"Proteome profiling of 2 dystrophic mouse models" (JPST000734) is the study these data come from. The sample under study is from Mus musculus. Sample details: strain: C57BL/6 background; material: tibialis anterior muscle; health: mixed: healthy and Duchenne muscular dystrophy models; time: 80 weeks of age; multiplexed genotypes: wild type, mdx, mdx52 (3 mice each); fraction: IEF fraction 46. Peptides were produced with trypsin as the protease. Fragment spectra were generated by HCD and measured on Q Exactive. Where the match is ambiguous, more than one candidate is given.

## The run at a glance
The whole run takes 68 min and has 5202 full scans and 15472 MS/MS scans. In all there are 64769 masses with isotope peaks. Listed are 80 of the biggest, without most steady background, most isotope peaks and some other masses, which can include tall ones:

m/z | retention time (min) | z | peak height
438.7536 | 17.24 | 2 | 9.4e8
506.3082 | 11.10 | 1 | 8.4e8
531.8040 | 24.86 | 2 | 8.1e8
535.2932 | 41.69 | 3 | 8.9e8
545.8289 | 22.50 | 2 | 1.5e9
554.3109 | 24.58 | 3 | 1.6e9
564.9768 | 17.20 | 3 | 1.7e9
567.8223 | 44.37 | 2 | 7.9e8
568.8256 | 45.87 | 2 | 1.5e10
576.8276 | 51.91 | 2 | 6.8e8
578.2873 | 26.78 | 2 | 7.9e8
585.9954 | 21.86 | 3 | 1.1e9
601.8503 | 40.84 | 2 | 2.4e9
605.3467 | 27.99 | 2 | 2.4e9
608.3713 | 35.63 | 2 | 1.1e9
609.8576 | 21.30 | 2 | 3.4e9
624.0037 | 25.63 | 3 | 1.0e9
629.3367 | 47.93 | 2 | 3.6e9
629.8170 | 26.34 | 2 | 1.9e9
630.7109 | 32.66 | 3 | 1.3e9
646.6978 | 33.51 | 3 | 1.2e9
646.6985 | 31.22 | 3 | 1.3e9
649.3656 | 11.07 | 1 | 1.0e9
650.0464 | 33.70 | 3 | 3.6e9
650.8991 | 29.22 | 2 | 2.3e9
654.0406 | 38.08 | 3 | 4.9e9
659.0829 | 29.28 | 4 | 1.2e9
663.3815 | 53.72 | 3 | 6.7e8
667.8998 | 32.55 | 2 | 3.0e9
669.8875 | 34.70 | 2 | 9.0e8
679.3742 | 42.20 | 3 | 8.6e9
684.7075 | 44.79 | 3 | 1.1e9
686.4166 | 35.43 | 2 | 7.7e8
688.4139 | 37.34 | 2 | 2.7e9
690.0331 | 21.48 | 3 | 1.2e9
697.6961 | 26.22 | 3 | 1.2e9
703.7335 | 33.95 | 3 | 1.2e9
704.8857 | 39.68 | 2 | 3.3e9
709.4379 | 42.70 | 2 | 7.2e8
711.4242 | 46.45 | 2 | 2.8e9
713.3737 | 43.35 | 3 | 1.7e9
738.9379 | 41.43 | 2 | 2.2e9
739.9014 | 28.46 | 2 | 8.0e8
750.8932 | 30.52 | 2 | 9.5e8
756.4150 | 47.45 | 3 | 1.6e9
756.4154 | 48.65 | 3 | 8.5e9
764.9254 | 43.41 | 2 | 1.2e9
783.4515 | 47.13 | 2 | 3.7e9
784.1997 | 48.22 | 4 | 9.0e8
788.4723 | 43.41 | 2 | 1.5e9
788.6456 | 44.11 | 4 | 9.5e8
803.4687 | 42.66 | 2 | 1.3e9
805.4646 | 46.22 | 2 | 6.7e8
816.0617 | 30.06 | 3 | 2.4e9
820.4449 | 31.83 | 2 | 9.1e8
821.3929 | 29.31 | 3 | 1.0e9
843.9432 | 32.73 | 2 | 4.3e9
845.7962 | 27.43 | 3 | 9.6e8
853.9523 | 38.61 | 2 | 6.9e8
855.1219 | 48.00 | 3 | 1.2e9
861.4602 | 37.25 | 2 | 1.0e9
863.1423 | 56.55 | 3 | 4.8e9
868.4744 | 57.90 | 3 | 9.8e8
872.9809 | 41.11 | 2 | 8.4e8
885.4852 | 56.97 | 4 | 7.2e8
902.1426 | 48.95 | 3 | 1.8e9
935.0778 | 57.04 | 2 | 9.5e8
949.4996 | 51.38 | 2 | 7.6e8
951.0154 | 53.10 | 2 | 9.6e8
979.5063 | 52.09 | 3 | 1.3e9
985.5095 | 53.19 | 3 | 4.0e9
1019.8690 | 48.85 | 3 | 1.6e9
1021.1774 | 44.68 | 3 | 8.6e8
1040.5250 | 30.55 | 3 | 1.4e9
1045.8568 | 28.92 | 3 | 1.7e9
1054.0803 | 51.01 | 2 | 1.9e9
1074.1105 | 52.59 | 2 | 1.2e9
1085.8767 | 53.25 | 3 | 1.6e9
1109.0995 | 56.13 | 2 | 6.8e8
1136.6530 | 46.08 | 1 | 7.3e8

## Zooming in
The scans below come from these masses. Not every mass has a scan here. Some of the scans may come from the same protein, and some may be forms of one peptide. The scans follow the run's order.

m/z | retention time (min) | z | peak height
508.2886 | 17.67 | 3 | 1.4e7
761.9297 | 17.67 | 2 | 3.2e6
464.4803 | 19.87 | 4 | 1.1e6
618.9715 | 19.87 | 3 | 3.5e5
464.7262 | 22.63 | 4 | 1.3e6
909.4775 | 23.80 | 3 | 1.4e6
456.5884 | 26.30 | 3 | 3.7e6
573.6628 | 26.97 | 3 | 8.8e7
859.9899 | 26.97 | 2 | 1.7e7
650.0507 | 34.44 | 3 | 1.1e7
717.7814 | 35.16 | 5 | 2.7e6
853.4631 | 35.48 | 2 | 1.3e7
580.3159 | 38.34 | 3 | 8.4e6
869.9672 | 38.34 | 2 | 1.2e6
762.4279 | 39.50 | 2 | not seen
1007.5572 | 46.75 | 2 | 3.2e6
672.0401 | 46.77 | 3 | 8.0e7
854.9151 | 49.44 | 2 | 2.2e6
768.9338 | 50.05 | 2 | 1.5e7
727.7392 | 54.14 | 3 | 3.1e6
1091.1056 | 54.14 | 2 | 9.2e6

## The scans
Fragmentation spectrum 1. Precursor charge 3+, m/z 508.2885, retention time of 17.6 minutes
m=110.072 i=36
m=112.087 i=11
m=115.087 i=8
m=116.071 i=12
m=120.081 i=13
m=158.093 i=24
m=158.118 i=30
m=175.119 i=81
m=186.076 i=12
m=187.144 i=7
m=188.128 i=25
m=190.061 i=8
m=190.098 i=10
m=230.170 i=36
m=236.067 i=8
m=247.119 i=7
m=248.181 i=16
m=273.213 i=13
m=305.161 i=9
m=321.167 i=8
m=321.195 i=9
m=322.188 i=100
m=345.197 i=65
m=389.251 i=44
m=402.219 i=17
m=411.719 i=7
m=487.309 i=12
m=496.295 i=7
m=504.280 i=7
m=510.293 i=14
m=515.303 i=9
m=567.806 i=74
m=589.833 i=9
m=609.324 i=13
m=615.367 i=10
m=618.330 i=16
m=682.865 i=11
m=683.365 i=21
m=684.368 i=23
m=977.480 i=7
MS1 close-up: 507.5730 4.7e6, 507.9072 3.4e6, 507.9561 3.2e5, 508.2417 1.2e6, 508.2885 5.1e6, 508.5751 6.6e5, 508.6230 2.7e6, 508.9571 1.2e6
Proposed peptide: [TMT6plex]-DK[TMT6plex]TSEDTIR (confidence 99%)
What each peak is:
- imm. R-NH3, 112.09
- y1-NH3, 158.09
- y1, 175.12
- whole tag, 230.17
- b1, 345.20
- y3, 389.25
- y4, 504.28
- b5(2+), 510.29
- b6(2+), 567.81
- y8(2+), 589.83
- b7-H2O(2+), 609.32
- b7(2+), 618.33

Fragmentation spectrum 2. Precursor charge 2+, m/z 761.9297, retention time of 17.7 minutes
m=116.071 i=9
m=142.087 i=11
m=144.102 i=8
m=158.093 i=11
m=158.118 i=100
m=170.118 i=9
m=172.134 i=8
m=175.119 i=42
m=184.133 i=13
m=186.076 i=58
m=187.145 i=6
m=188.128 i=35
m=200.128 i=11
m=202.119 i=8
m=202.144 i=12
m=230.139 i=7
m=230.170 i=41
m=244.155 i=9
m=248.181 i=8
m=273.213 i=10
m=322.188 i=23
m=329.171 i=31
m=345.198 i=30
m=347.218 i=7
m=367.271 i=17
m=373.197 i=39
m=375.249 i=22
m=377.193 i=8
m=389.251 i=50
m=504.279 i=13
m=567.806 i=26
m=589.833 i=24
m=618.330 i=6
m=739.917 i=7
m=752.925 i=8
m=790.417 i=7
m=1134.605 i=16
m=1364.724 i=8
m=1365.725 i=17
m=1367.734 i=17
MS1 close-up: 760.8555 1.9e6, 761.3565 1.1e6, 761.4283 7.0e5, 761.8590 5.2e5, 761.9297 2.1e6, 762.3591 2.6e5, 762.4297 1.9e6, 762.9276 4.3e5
The same neutral mass as scan 1, at another charge and at about the same time. Recurring here: scan 1's b1, b6(2+), b7(2+), y1, y3, y4 and y8(2+).
Proposed peptide: [TMT6plex]-DK[TMT6plex]TSEDTIR (confidence 99%)
What each peak is:
- y1-NH3, 158.09
- y1, 175.12
- whole tag, 230.17
- b1, 345.20
- y3, 389.25
- y4, 504.28
- b6(2+), 567.81
- y8(2+), 589.83
- b7(2+), 618.33
- prec-H2O(2+), 752.93
- b6, 1134.61

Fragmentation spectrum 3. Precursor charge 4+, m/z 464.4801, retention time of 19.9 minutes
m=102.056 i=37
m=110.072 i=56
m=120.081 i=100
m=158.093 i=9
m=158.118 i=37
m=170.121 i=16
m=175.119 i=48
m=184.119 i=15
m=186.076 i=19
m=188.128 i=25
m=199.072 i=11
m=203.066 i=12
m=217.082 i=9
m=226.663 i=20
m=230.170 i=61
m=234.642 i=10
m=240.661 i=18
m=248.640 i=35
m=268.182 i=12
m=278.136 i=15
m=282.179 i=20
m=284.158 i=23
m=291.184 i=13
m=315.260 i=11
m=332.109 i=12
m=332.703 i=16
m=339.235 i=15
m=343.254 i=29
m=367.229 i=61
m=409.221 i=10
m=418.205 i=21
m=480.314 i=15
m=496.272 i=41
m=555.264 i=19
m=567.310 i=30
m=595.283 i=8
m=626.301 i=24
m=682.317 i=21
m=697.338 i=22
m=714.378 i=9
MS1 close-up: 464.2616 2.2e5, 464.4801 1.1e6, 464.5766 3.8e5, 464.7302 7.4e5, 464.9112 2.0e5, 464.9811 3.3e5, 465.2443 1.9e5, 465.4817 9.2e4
Proposed peptide: [TMT6plex]-HEAFESDLAAHQDR (confidence 99%)
What each peak is:
- imm. E, 102.06
- imm. H, 110.07
- imm. F, 120.08
- y1-NH3, 158.09
- y1, 175.12
- b1(2+), 184.12
- internal-ES-H2O, 199.07
- internal-SD, 203.07
- internal-ES, 217.08
- whole tag, 230.17
- b2(2+), 248.64
- y4(2+), 278.14
- b3(2+), 284.16
- internal-ESD, 332.11
- a1, 339.24
- b1, 367.23
- y3, 418.21
- b2, 496.27
- y4, 555.26
- b3, 567.31
- y5, 626.30
- y6, 697.34
- b4, 714.38

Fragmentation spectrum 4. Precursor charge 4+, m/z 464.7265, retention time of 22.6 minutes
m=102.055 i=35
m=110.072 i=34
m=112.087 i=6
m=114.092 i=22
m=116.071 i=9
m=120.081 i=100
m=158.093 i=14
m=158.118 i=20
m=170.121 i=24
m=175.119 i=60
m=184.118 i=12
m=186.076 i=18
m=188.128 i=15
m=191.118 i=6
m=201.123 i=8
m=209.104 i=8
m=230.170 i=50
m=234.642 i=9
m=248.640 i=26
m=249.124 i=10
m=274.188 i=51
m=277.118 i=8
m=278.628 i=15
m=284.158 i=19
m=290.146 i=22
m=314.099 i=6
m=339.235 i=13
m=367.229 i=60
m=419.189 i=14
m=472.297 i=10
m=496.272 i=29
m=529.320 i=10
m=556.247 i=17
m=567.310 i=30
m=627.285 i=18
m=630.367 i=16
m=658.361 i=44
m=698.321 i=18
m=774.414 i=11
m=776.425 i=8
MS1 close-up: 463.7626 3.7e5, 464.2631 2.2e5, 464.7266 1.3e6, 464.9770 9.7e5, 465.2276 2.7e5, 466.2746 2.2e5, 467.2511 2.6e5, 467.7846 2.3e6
Relative to scan 3, the neutral mass is about 0.99 Da heavier. Shared peaks include scan 3's b1, b1(2+), b2, b2(2+), b3, b3(2+) and y1. Shifted by that mass, divided by the ion's charge: scan 3's y3 to 419.19, y4 to 556.25, y4(2+) to 278.63, y5 to 627.29, y6 to 698.32.
Proposed peptide: [TMT6plex]-HEAFESDLAAHQ[Deamidated]DR (confidence 99%)
What each peak is:
- imm. E, 102.06
- imm. H, 110.07
- imm. R-NH3, 112.09
- imm. F, 120.08
- y1-NH3, 158.09
- y1, 175.12
- b1(2+), 184.12
- internal-AH, 209.10
- whole tag, 230.17
- b2(2+), 248.64
- internal-FE-CO, 249.12
- internal-FE, 277.12
- y4(2+), 278.63
- b3(2+), 284.16
- y2, 290.15
- a1, 339.24
- b1, 367.23
- y3, 419.19
- b2, 496.27
- y4, 556.25
- b3, 567.31
- y5, 627.29
- y6, 698.32

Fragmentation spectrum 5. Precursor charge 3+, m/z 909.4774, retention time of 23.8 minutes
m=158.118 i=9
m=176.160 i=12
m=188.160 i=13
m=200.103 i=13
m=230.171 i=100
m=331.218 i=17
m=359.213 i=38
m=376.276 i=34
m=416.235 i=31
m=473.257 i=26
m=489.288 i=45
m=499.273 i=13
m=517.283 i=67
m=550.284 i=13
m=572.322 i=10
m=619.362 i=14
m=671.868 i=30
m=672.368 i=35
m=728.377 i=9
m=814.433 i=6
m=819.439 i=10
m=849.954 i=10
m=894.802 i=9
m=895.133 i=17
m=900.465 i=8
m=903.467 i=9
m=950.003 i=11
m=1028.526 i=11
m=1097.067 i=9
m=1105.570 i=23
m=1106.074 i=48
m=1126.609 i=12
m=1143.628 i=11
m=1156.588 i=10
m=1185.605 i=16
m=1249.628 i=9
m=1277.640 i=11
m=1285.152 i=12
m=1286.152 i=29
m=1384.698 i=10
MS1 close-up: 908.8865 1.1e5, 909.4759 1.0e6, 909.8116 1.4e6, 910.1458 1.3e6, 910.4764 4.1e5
Proposed peptide: [TMT6plex]-EGTPGGTAQAGVEAQPARAENEK[TMT6plex] (confidence 99%)
What each peak is:
- internal-AQ, 200.10
- whole tag, 230.17
- a1, 331.22
- b1, 359.21
- y1, 376.28
- b2, 416.24
- a3, 489.29
- b3-H2O, 499.27
- b3, 517.28
- y8(2+), 572.32
- y3, 619.36
- y10(2+), 671.87
- y10(2+) isotope, 672.37
- b6, 728.38
- y13(2+), 814.43
- y5, 819.44
- y14(2+), 849.95
- b8, 900.47
- prec-H2O(3+), 903.47
- b9, 1028.53
- y20-NH3(2+), 1097.07
- y20(2+), 1105.57
- y20(2+) isotope, 1106.07
- y8-NH3, 1126.61
- y8, 1143.63
- b11, 1156.59
- b13, 1384.70

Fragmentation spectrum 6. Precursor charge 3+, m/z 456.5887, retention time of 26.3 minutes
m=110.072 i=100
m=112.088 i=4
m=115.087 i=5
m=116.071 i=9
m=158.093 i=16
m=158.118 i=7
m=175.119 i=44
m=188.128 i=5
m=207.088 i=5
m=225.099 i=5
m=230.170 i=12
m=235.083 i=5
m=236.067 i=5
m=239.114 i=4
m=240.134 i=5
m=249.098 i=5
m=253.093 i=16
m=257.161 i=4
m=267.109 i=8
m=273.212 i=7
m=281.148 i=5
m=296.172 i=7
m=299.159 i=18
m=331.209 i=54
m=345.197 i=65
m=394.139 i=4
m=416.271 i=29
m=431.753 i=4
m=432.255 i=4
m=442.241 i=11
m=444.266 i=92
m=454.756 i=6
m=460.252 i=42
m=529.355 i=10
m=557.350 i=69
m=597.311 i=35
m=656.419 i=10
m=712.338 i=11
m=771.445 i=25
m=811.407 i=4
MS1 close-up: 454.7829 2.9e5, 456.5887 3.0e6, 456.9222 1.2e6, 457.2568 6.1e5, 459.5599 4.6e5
Proposed peptide: [TMT6plex]-DVLVDHEGVR (confidence 99%)
What each peak is:
- imm. H, 110.07
- imm. R-NH3, 112.09
- y1-NH3, 158.09
- y1, 175.12
- internal-DH-CO, 225.10
- whole tag, 230.17
- internal-HE-CO, 239.11
- internal-HE-H2O, 249.10
- internal-DH, 253.09
- y2-NH3, 257.16
- internal-HE, 267.11
- y5(2+), 299.16
- y3, 331.21
- b1, 345.20
- a2, 416.27
- y4-H2O, 442.24
- b2, 444.27
- b6(2+), 454.76
- y4, 460.25
- a3, 529.36
- b3, 557.35
- y5, 597.31
- b4, 656.42
- y6, 712.34
- b5, 771.45
- y7, 811.41

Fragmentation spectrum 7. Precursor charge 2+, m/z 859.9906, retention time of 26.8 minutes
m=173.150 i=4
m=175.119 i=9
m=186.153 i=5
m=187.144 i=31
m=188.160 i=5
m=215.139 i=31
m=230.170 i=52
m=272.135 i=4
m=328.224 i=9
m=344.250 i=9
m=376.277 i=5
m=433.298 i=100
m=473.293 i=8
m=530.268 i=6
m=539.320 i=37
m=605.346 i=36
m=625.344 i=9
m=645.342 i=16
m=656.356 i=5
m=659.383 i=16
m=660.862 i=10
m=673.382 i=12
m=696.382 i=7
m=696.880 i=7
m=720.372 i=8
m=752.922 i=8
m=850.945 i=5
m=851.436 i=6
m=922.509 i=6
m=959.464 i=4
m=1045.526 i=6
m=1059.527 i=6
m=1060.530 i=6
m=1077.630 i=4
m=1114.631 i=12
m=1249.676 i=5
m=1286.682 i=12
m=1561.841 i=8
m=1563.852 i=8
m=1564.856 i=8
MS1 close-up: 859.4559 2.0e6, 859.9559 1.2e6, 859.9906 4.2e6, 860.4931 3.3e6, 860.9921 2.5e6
Proposed peptide: TLLAAGDK[TMT6plex]DGDGK[TMT6plex] (confidence 99%)
What each peak is:
- a2, 187.14
- b2, 215.14
- whole tag, 230.17
- b3, 328.22
- y1, 376.28
- y2, 433.30
- internal-DK[TMT6plex], 473.29
- y6(2+), 539.32
- y4, 605.35
- y8(2+), 625.34
- internal-GDK[TMT6plex]D, 645.34
- y9(2+), 660.86
- y10(2+), 696.38
- y10(2+) isotope, 696.88
- y5, 720.37
- y11(2+), 752.92
- y6, 1077.63
- b9, 1114.63
- y8, 1249.68
- b11, 1286.68

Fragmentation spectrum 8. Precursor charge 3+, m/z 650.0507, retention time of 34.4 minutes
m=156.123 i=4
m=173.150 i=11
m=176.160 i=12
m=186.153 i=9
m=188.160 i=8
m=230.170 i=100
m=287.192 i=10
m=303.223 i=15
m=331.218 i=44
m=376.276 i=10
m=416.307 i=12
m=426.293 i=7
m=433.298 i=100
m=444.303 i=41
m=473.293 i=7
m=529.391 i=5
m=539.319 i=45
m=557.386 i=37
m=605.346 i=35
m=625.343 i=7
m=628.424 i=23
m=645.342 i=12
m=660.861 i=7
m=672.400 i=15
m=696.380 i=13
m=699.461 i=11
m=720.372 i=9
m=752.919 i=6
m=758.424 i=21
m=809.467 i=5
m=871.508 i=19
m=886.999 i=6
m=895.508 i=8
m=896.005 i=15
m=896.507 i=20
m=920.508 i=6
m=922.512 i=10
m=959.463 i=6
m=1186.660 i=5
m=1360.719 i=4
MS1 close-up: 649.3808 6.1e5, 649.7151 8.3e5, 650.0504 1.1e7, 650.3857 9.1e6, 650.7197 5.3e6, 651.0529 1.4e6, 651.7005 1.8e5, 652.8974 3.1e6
Against scan 7, this peptide measures about 229.16 Da heavier. The peaks in common include that scan's y2, y4, y5, y6(2+), y8(2+), y9(2+), y10(2+) and y11(2+). Shifted by that mass: scan 7's b2 to 444.30, b3 to 557.39.
Proposed peptide: [TMT6plex]-TLLAAGDK[TMT6plex]DGDGK[TMT6plex] (confidence 99%)
What each peak is:
- whole tag, 230.17
- a1, 303.22
- b1, 331.22
- y1, 376.28
- a2, 416.31
- b2-H2O, 426.29
- y2, 433.30
- b2, 444.30
- internal-DK[TMT6plex], 473.29
- a3, 529.39
- y6(2+), 539.32
- b3, 557.39
- y4, 605.35
- y8(2+), 625.34
- b4, 628.42
- internal-GDK[TMT6plex]D, 645.34
- y9(2+), 660.86
- b9(2+), 672.40
- y10(2+), 696.38
- b5, 699.46
- y5, 720.37
- y11(2+), 752.92
- b11(2+), 758.42
- y12(2+), 809.47
- b7, 871.51

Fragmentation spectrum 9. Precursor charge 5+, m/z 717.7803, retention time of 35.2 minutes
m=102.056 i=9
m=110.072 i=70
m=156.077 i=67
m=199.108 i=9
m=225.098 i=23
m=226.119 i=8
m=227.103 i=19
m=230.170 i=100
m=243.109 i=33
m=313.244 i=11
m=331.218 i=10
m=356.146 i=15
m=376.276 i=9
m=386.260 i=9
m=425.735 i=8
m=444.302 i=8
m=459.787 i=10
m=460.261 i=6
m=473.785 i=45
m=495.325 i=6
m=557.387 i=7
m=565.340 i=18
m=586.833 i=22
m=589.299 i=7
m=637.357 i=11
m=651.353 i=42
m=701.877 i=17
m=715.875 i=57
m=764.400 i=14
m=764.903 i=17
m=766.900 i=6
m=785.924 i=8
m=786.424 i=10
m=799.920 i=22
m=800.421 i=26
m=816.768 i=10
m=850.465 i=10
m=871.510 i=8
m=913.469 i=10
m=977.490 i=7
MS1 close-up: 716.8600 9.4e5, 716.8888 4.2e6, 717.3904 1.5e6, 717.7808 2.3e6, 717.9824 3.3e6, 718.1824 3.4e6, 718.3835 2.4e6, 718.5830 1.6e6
Proposed peptide: [TMT6plex]-TEEK[TMT6plex]PEEEPAPEEHK[TMT6plex]PQSLQELVSH (confidence 99%)
What each peak is:
- imm. E, 102.06
- imm. H, 110.07
- y1, 156.08
- internal-PE-CO, 199.11
- y2-H2O, 225.10
- internal-PQ, 226.12
- internal-PE, 227.10
- whole tag, 230.17
- y2, 243.11
- b1, 331.22
- internal-PEE, 356.15
- b2, 460.26
- b4(2+), 473.79
- internal-HK[TMT6plex], 495.33
- b6(2+), 586.83
- b3, 589.30
- b7(2+), 651.35
- b8(2+), 715.88
- b9(2+), 764.40
- b9(2+) isotope, 764.90
- b10(2+), 799.92
- b10(2+) isotope, 800.42
- b15(3+), 816.77
- internal-PEEHK[TMT6plex], 850.47
- b13(2+), 977.49

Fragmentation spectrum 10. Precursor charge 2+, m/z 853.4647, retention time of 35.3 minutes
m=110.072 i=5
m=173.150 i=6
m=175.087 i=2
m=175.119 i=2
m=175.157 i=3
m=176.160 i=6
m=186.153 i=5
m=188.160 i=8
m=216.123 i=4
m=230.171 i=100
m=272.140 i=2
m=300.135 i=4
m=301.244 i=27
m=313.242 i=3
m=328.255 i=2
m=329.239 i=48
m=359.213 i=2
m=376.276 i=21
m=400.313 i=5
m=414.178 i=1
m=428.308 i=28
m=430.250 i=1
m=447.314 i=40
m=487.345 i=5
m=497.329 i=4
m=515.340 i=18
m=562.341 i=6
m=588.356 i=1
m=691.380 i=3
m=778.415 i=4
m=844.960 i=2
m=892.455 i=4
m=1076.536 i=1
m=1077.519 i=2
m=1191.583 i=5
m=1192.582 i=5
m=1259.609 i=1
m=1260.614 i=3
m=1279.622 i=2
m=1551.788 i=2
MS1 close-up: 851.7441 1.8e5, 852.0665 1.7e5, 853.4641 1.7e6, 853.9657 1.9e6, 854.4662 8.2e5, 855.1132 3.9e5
Proposed peptide: [TMT6plex]-VVSPW[Oxidation]NSEDAK[TMT6plex] (confidence 65%); [TMT6plex]-VVSP[Oxidation]WNSEDAK[TMT6plex] (confidence 10%)
What each peak is (best match):
- whole tag, 230.17
- internal-PW[Oxidation]-CO, 272.14
- internal-PW[Oxidation], 300.14
- a1, 301.24
- b1, 329.24
- y1, 376.28
- a2, 400.31
- internal-PW[Oxidation]N, 414.18
- b2, 428.31
- y2, 447.31
- a3, 487.35
- b3-H2O, 497.33
- b3, 515.34
- y3, 562.34
- y4, 691.38
- y5, 778.42
- y6, 892.46
- y8, 1191.58
- y8 isotope, 1192.58
- b9, 1259.61
- y9-H2O, 1260.61

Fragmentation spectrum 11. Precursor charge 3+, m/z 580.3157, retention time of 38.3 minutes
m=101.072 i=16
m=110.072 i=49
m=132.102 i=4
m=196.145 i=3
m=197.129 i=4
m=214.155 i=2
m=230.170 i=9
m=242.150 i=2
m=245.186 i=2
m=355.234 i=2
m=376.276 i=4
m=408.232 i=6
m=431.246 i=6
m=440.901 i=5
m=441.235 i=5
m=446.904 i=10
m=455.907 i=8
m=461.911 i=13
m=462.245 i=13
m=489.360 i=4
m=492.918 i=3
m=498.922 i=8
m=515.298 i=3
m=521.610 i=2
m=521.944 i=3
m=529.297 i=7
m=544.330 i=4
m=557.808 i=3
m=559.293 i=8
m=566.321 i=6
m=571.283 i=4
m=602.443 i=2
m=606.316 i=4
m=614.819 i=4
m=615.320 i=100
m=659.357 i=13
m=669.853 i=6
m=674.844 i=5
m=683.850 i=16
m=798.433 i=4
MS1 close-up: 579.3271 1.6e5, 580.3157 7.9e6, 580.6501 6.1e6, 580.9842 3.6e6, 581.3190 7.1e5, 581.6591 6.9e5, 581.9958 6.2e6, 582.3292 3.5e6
Proposed peptide: [TMT6plex]-SNIDRLEGDHQLL (confidence 99%)
What each peak is:
- imm. Q, 101.07
- imm. H, 110.07
- y1, 132.10
- internal-QL-CO, 214.16
- whole tag, 230.17
- internal-QL, 242.15
- y2, 245.19
- y3-H2O, 355.23
- b5(2+), 408.23
- b2, 431.25
- b7(2+), 529.30
- b3, 544.33
- b8(2+), 557.81
- b9-H2O(2+), 606.32
- b9(2+), 615.32
- b4, 659.36
- b10-H2O(2+), 674.84
- b10(2+), 683.85
- b5-NH3, 798.43

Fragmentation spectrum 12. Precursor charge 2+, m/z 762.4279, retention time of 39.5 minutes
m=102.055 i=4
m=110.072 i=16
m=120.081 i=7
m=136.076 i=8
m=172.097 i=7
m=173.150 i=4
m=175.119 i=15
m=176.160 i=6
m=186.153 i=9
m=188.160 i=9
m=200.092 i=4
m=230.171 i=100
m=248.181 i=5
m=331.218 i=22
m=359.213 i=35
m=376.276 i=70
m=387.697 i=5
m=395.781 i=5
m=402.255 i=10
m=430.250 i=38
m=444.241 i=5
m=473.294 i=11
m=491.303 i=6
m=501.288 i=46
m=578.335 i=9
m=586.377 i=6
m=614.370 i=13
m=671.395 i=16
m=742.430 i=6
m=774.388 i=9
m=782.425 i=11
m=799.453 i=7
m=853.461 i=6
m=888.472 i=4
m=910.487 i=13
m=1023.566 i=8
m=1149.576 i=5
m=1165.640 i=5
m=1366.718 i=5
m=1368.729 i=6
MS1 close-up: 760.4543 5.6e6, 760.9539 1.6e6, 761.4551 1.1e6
Proposed peptide: [TMT6plex]-EAALGAGFSDK[TMT6plex] (confidence 99%)
What each peak is:
- imm. E, 102.06
- imm. F, 120.08
- whole tag, 230.17
- a1, 331.22
- b1, 359.21
- y1, 376.28
- a2, 402.26
- b2, 430.25
- a3, 473.29
- y2, 491.30
- b3, 501.29
- y3, 578.34
- a4, 586.38
- b4, 614.37
- b5, 671.40
- b6, 742.43
- y5, 782.43
- b7, 799.45
- y6, 853.46
- y7, 910.49
- y8, 1023.57
- y10, 1165.64

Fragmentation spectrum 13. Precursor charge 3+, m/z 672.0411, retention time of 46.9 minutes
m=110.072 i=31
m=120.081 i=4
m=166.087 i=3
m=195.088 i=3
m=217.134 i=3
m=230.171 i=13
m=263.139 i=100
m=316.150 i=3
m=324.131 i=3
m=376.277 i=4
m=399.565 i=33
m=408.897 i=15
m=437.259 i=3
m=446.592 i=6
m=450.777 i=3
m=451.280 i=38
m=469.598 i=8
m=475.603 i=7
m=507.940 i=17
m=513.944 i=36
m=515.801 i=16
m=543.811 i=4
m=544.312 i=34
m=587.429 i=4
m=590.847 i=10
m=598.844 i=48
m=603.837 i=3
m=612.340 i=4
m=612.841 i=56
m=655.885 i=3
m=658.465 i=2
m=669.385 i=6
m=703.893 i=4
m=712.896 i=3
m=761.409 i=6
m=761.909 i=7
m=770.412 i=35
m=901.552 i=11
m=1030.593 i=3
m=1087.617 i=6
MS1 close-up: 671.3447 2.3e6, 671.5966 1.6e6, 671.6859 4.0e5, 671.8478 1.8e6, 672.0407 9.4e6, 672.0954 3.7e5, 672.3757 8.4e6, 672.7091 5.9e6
Proposed peptide: [TMT6plex]-K[TMT6plex]AQDEGHLSDIVPF (confidence 99%)
What each peak is:
- imm. H, 110.07
- imm. F, 120.08
- y1, 166.09
- internal-GH, 195.09
- whole tag, 230.17
- y2, 263.14
- internal-LSD, 316.15
- internal-EGH, 324.13
- b4(2+), 451.28
- b5(2+), 515.80
- b6(2+), 544.31
- b1, 587.43
- b7-H2O(2+), 603.84
- b7(2+), 612.84
- b2, 658.47
- b8(2+), 669.39
- b9-H2O(2+), 703.89
- b9(2+), 712.90
- b10-H2O(2+), 761.41
- b10-H2O(2+) isotope, 761.91
- b10(2+), 770.41
- b4, 901.55
- b5, 1030.59
- b6, 1087.62

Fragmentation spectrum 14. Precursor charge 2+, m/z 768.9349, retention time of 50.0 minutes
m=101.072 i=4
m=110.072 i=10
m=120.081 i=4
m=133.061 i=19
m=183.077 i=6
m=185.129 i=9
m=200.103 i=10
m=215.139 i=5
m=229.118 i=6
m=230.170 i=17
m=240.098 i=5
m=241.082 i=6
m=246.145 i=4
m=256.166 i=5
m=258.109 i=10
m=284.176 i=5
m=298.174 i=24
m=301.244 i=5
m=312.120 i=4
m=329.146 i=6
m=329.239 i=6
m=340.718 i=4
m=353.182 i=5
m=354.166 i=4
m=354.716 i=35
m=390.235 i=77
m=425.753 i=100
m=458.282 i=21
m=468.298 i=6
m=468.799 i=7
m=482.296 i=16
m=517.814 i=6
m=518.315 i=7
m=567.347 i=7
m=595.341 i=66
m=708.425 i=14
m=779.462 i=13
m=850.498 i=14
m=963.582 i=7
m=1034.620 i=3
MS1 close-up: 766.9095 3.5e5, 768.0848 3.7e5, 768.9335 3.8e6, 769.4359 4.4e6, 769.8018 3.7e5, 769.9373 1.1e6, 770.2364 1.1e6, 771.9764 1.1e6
Proposed peptide: [TMT6plex]-VEHIAALAQELN (confidence 99%)
What each peak is:
- imm. Q, 101.07
- imm. H, 110.07
- y1, 133.06
- internal-IA, 185.13
- internal-AQ, 200.10
- y2-NH3, 229.12
- whole tag, 230.17
- internal-QE-H2O, 240.10
- y2, 246.15
- internal-IAA, 256.17
- internal-QE, 258.11
- a1, 301.24
- internal-AQE, 329.15
- b1, 329.24
- b6(2+), 425.75
- b2, 458.28
- b7(2+), 482.30
- b8(2+), 517.81
- b8(2+) isotope, 518.32
- a3, 567.35
- b3, 595.34
- b4, 708.43
- b5, 779.46
- b6, 850.50
- b7, 963.58
- b8, 1034.62

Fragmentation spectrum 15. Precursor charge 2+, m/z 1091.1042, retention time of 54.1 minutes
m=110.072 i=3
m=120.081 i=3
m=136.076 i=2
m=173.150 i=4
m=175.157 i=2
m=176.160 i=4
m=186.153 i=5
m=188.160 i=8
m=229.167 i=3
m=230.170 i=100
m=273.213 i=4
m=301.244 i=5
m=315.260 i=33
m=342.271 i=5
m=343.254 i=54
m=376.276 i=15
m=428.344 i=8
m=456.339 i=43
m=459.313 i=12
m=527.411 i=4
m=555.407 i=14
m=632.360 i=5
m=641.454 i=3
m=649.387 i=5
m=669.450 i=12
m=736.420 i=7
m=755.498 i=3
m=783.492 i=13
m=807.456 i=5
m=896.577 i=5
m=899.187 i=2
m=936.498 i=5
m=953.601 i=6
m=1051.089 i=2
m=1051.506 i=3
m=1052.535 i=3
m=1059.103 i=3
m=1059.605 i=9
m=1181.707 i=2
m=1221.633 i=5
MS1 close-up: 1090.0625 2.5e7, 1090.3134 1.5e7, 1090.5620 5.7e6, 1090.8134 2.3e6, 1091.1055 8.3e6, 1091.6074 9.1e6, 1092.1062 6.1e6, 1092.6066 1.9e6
Proposed peptide: [TMT6plex]-IIVNNLGIDEASW[Trp->Kynurenin]M[Oxidation]K[TMT6plex] (confidence 85%)
What each peak is:
- whole tag, 230.17
- a1, 315.26
- b1, 343.25
- y1, 376.28
- a2, 428.34
- b2, 456.34
- y2-CH4SO, 459.31
- a3, 527.41
- b3, 555.41
- a4, 641.45
- y3-CH4SO, 649.39
- b4, 669.45
- y4-CH4SO, 736.42
- a5, 755.50
- b5, 783.49
- y5-CH4SO, 807.46
- b6, 896.58
- y6-CH4SO, 936.50
- b7, 953.60
- prec-CH4SO(2+), 1059.10
- b9, 1181.71
- y9-CH4SO, 1221.63

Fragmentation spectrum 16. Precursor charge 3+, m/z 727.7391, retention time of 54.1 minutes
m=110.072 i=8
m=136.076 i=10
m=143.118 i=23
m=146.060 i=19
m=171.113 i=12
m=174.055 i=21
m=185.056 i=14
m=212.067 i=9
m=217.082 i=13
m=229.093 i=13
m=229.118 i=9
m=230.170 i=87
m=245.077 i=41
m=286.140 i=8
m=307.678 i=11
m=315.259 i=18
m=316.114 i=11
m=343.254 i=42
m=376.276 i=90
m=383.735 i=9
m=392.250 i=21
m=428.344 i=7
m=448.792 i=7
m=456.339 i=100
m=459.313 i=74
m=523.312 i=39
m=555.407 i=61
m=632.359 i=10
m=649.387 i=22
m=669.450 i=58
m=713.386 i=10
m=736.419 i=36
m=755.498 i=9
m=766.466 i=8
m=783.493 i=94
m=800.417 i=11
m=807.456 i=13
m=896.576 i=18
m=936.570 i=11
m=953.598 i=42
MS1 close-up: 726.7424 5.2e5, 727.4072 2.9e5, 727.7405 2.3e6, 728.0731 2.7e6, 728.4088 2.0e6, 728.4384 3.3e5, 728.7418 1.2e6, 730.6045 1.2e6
The same neutral mass as scan 15, at another charge and at about the same time. Recurring here: scan 15's b1, b2, b3, b4, b5, b6, b7 and y1.
Proposed peptide: [TMT6plex]-IIVNNLGIDEASW[Trp->Kynurenin]M[Oxidation]K[TMT6plex] (confidence 90%)
What each peak is:
- internal-LG-CO, 143.12
- internal-LG, 171.11
- internal-DE-CO, 217.08
- internal-NN, 229.09
- internal-ID, 229.12
- whole tag, 230.17
- internal-DE, 245.08
- internal-GID, 286.14
- a1, 315.26
- internal-DEA, 316.11
- b1, 343.25
- y1, 376.28
- a2, 428.34
- b2, 456.34
- y2-CH4SO, 459.31
- y2, 523.31
- b3, 555.41
- y3-CH4SO, 649.39
- b4, 669.45
- y3, 713.39
- y4-CH4SO, 736.42
- a5, 755.50
- b5-NH3, 766.47
- b5, 783.49
- y4, 800.42
- y5-CH4SO, 807.46
- b6, 896.58
- b7-NH3, 936.57
- b7, 953.60

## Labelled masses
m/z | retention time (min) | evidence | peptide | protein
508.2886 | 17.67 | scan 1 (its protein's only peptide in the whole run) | [TMT6plex]-DK[TMT6plex]TSEDTIR | Mrrf (rests on one peptide)
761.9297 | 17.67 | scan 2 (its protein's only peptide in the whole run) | [TMT6plex]-DK[TMT6plex]TSEDTIR | Mrrf (rests on one peptide)
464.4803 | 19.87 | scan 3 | [TMT6plex]-HEAFESDLAAHQDR | Actn3 (or a close relative)
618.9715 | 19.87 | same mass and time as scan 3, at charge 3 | [TMT6plex]-HEAFESDLAAHQDR | Actn3 (or a close relative)
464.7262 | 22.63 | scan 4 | [TMT6plex]-HEAFESDLAAHQ[Deamidated]DR | Actn3 (or a close relative)
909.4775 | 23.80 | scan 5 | [TMT6plex]-EGTPGGTAQAGVEAQPARAENEK[TMT6plex] | Ryr1
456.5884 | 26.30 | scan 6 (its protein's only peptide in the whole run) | [TMT6plex]-DVLVDHEGVR | QNG1 (rests on one peptide)
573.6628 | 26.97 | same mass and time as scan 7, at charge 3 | TLLAAGDK[TMT6plex]DGDGK[TMT6plex] | Pvalb
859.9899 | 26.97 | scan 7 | TLLAAGDK[TMT6plex]DGDGK[TMT6plex] | Pvalb
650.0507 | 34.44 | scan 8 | [TMT6plex]-TLLAAGDK[TMT6plex]DGDGK[TMT6plex] | Pvalb
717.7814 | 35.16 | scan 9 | [TMT6plex]-TEEK[TMT6plex]PEEEPAPEEHK[TMT6plex]PQSLQELVSH | Ryr1
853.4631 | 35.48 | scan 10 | [TMT6plex]-VVSPW[Oxidation]NSEDAK[TMT6plex] (uncertain) | Pdhb, if the peptide is right
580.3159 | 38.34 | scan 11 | [TMT6plex]-SNIDRLEGDHQLL | Actn3
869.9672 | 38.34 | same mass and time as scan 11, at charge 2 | [TMT6plex]-SNIDRLEGDHQLL | Actn3
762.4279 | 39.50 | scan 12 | [TMT6plex]-EAALGAGFSDK[TMT6plex] | Hadhb
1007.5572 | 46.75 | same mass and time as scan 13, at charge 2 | [TMT6plex]-K[TMT6plex]AQDEGHLSDIVPF | Hadhb
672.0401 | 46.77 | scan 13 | [TMT6plex]-K[TMT6plex]AQDEGHLSDIVPF | Hadhb
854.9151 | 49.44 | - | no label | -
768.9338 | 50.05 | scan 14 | [TMT6plex]-VEHIAALAQELN | Actn3
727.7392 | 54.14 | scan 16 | [TMT6plex]-IIVNNLGIDEASW[Trp->Kynurenin]M[Oxidation]K[TMT6plex] | Ryr1
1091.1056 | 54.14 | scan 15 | [TMT6plex]-IIVNNLGIDEASW[Trp->Kynurenin]M[Oxidation]K[TMT6plex] | Ryr1

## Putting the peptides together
- Scans 3, 4, 11 and 14: 3 peptides of Alpha-actinin-3 (Actn3, O88990). These scans cover residues 450-475 and 696-708 of its 900 residues. 1 of the peptides could also come from a close relative.
- Scans 5, 9, 15 and 16: 3 peptides of Ryanodine receptor 1 (Ryr1, E9PZQ0). These scans cover residues 1356-1378, 2077-2101 and 3323-3337 of its 5035 residues.
- Scans 12 and 13: 2 peptides of Trifunctional enzyme subunit beta, mitochondrial (Hadhb, Q99JY0). These scans cover residues 119-129 and 255-268 of its 475 residues.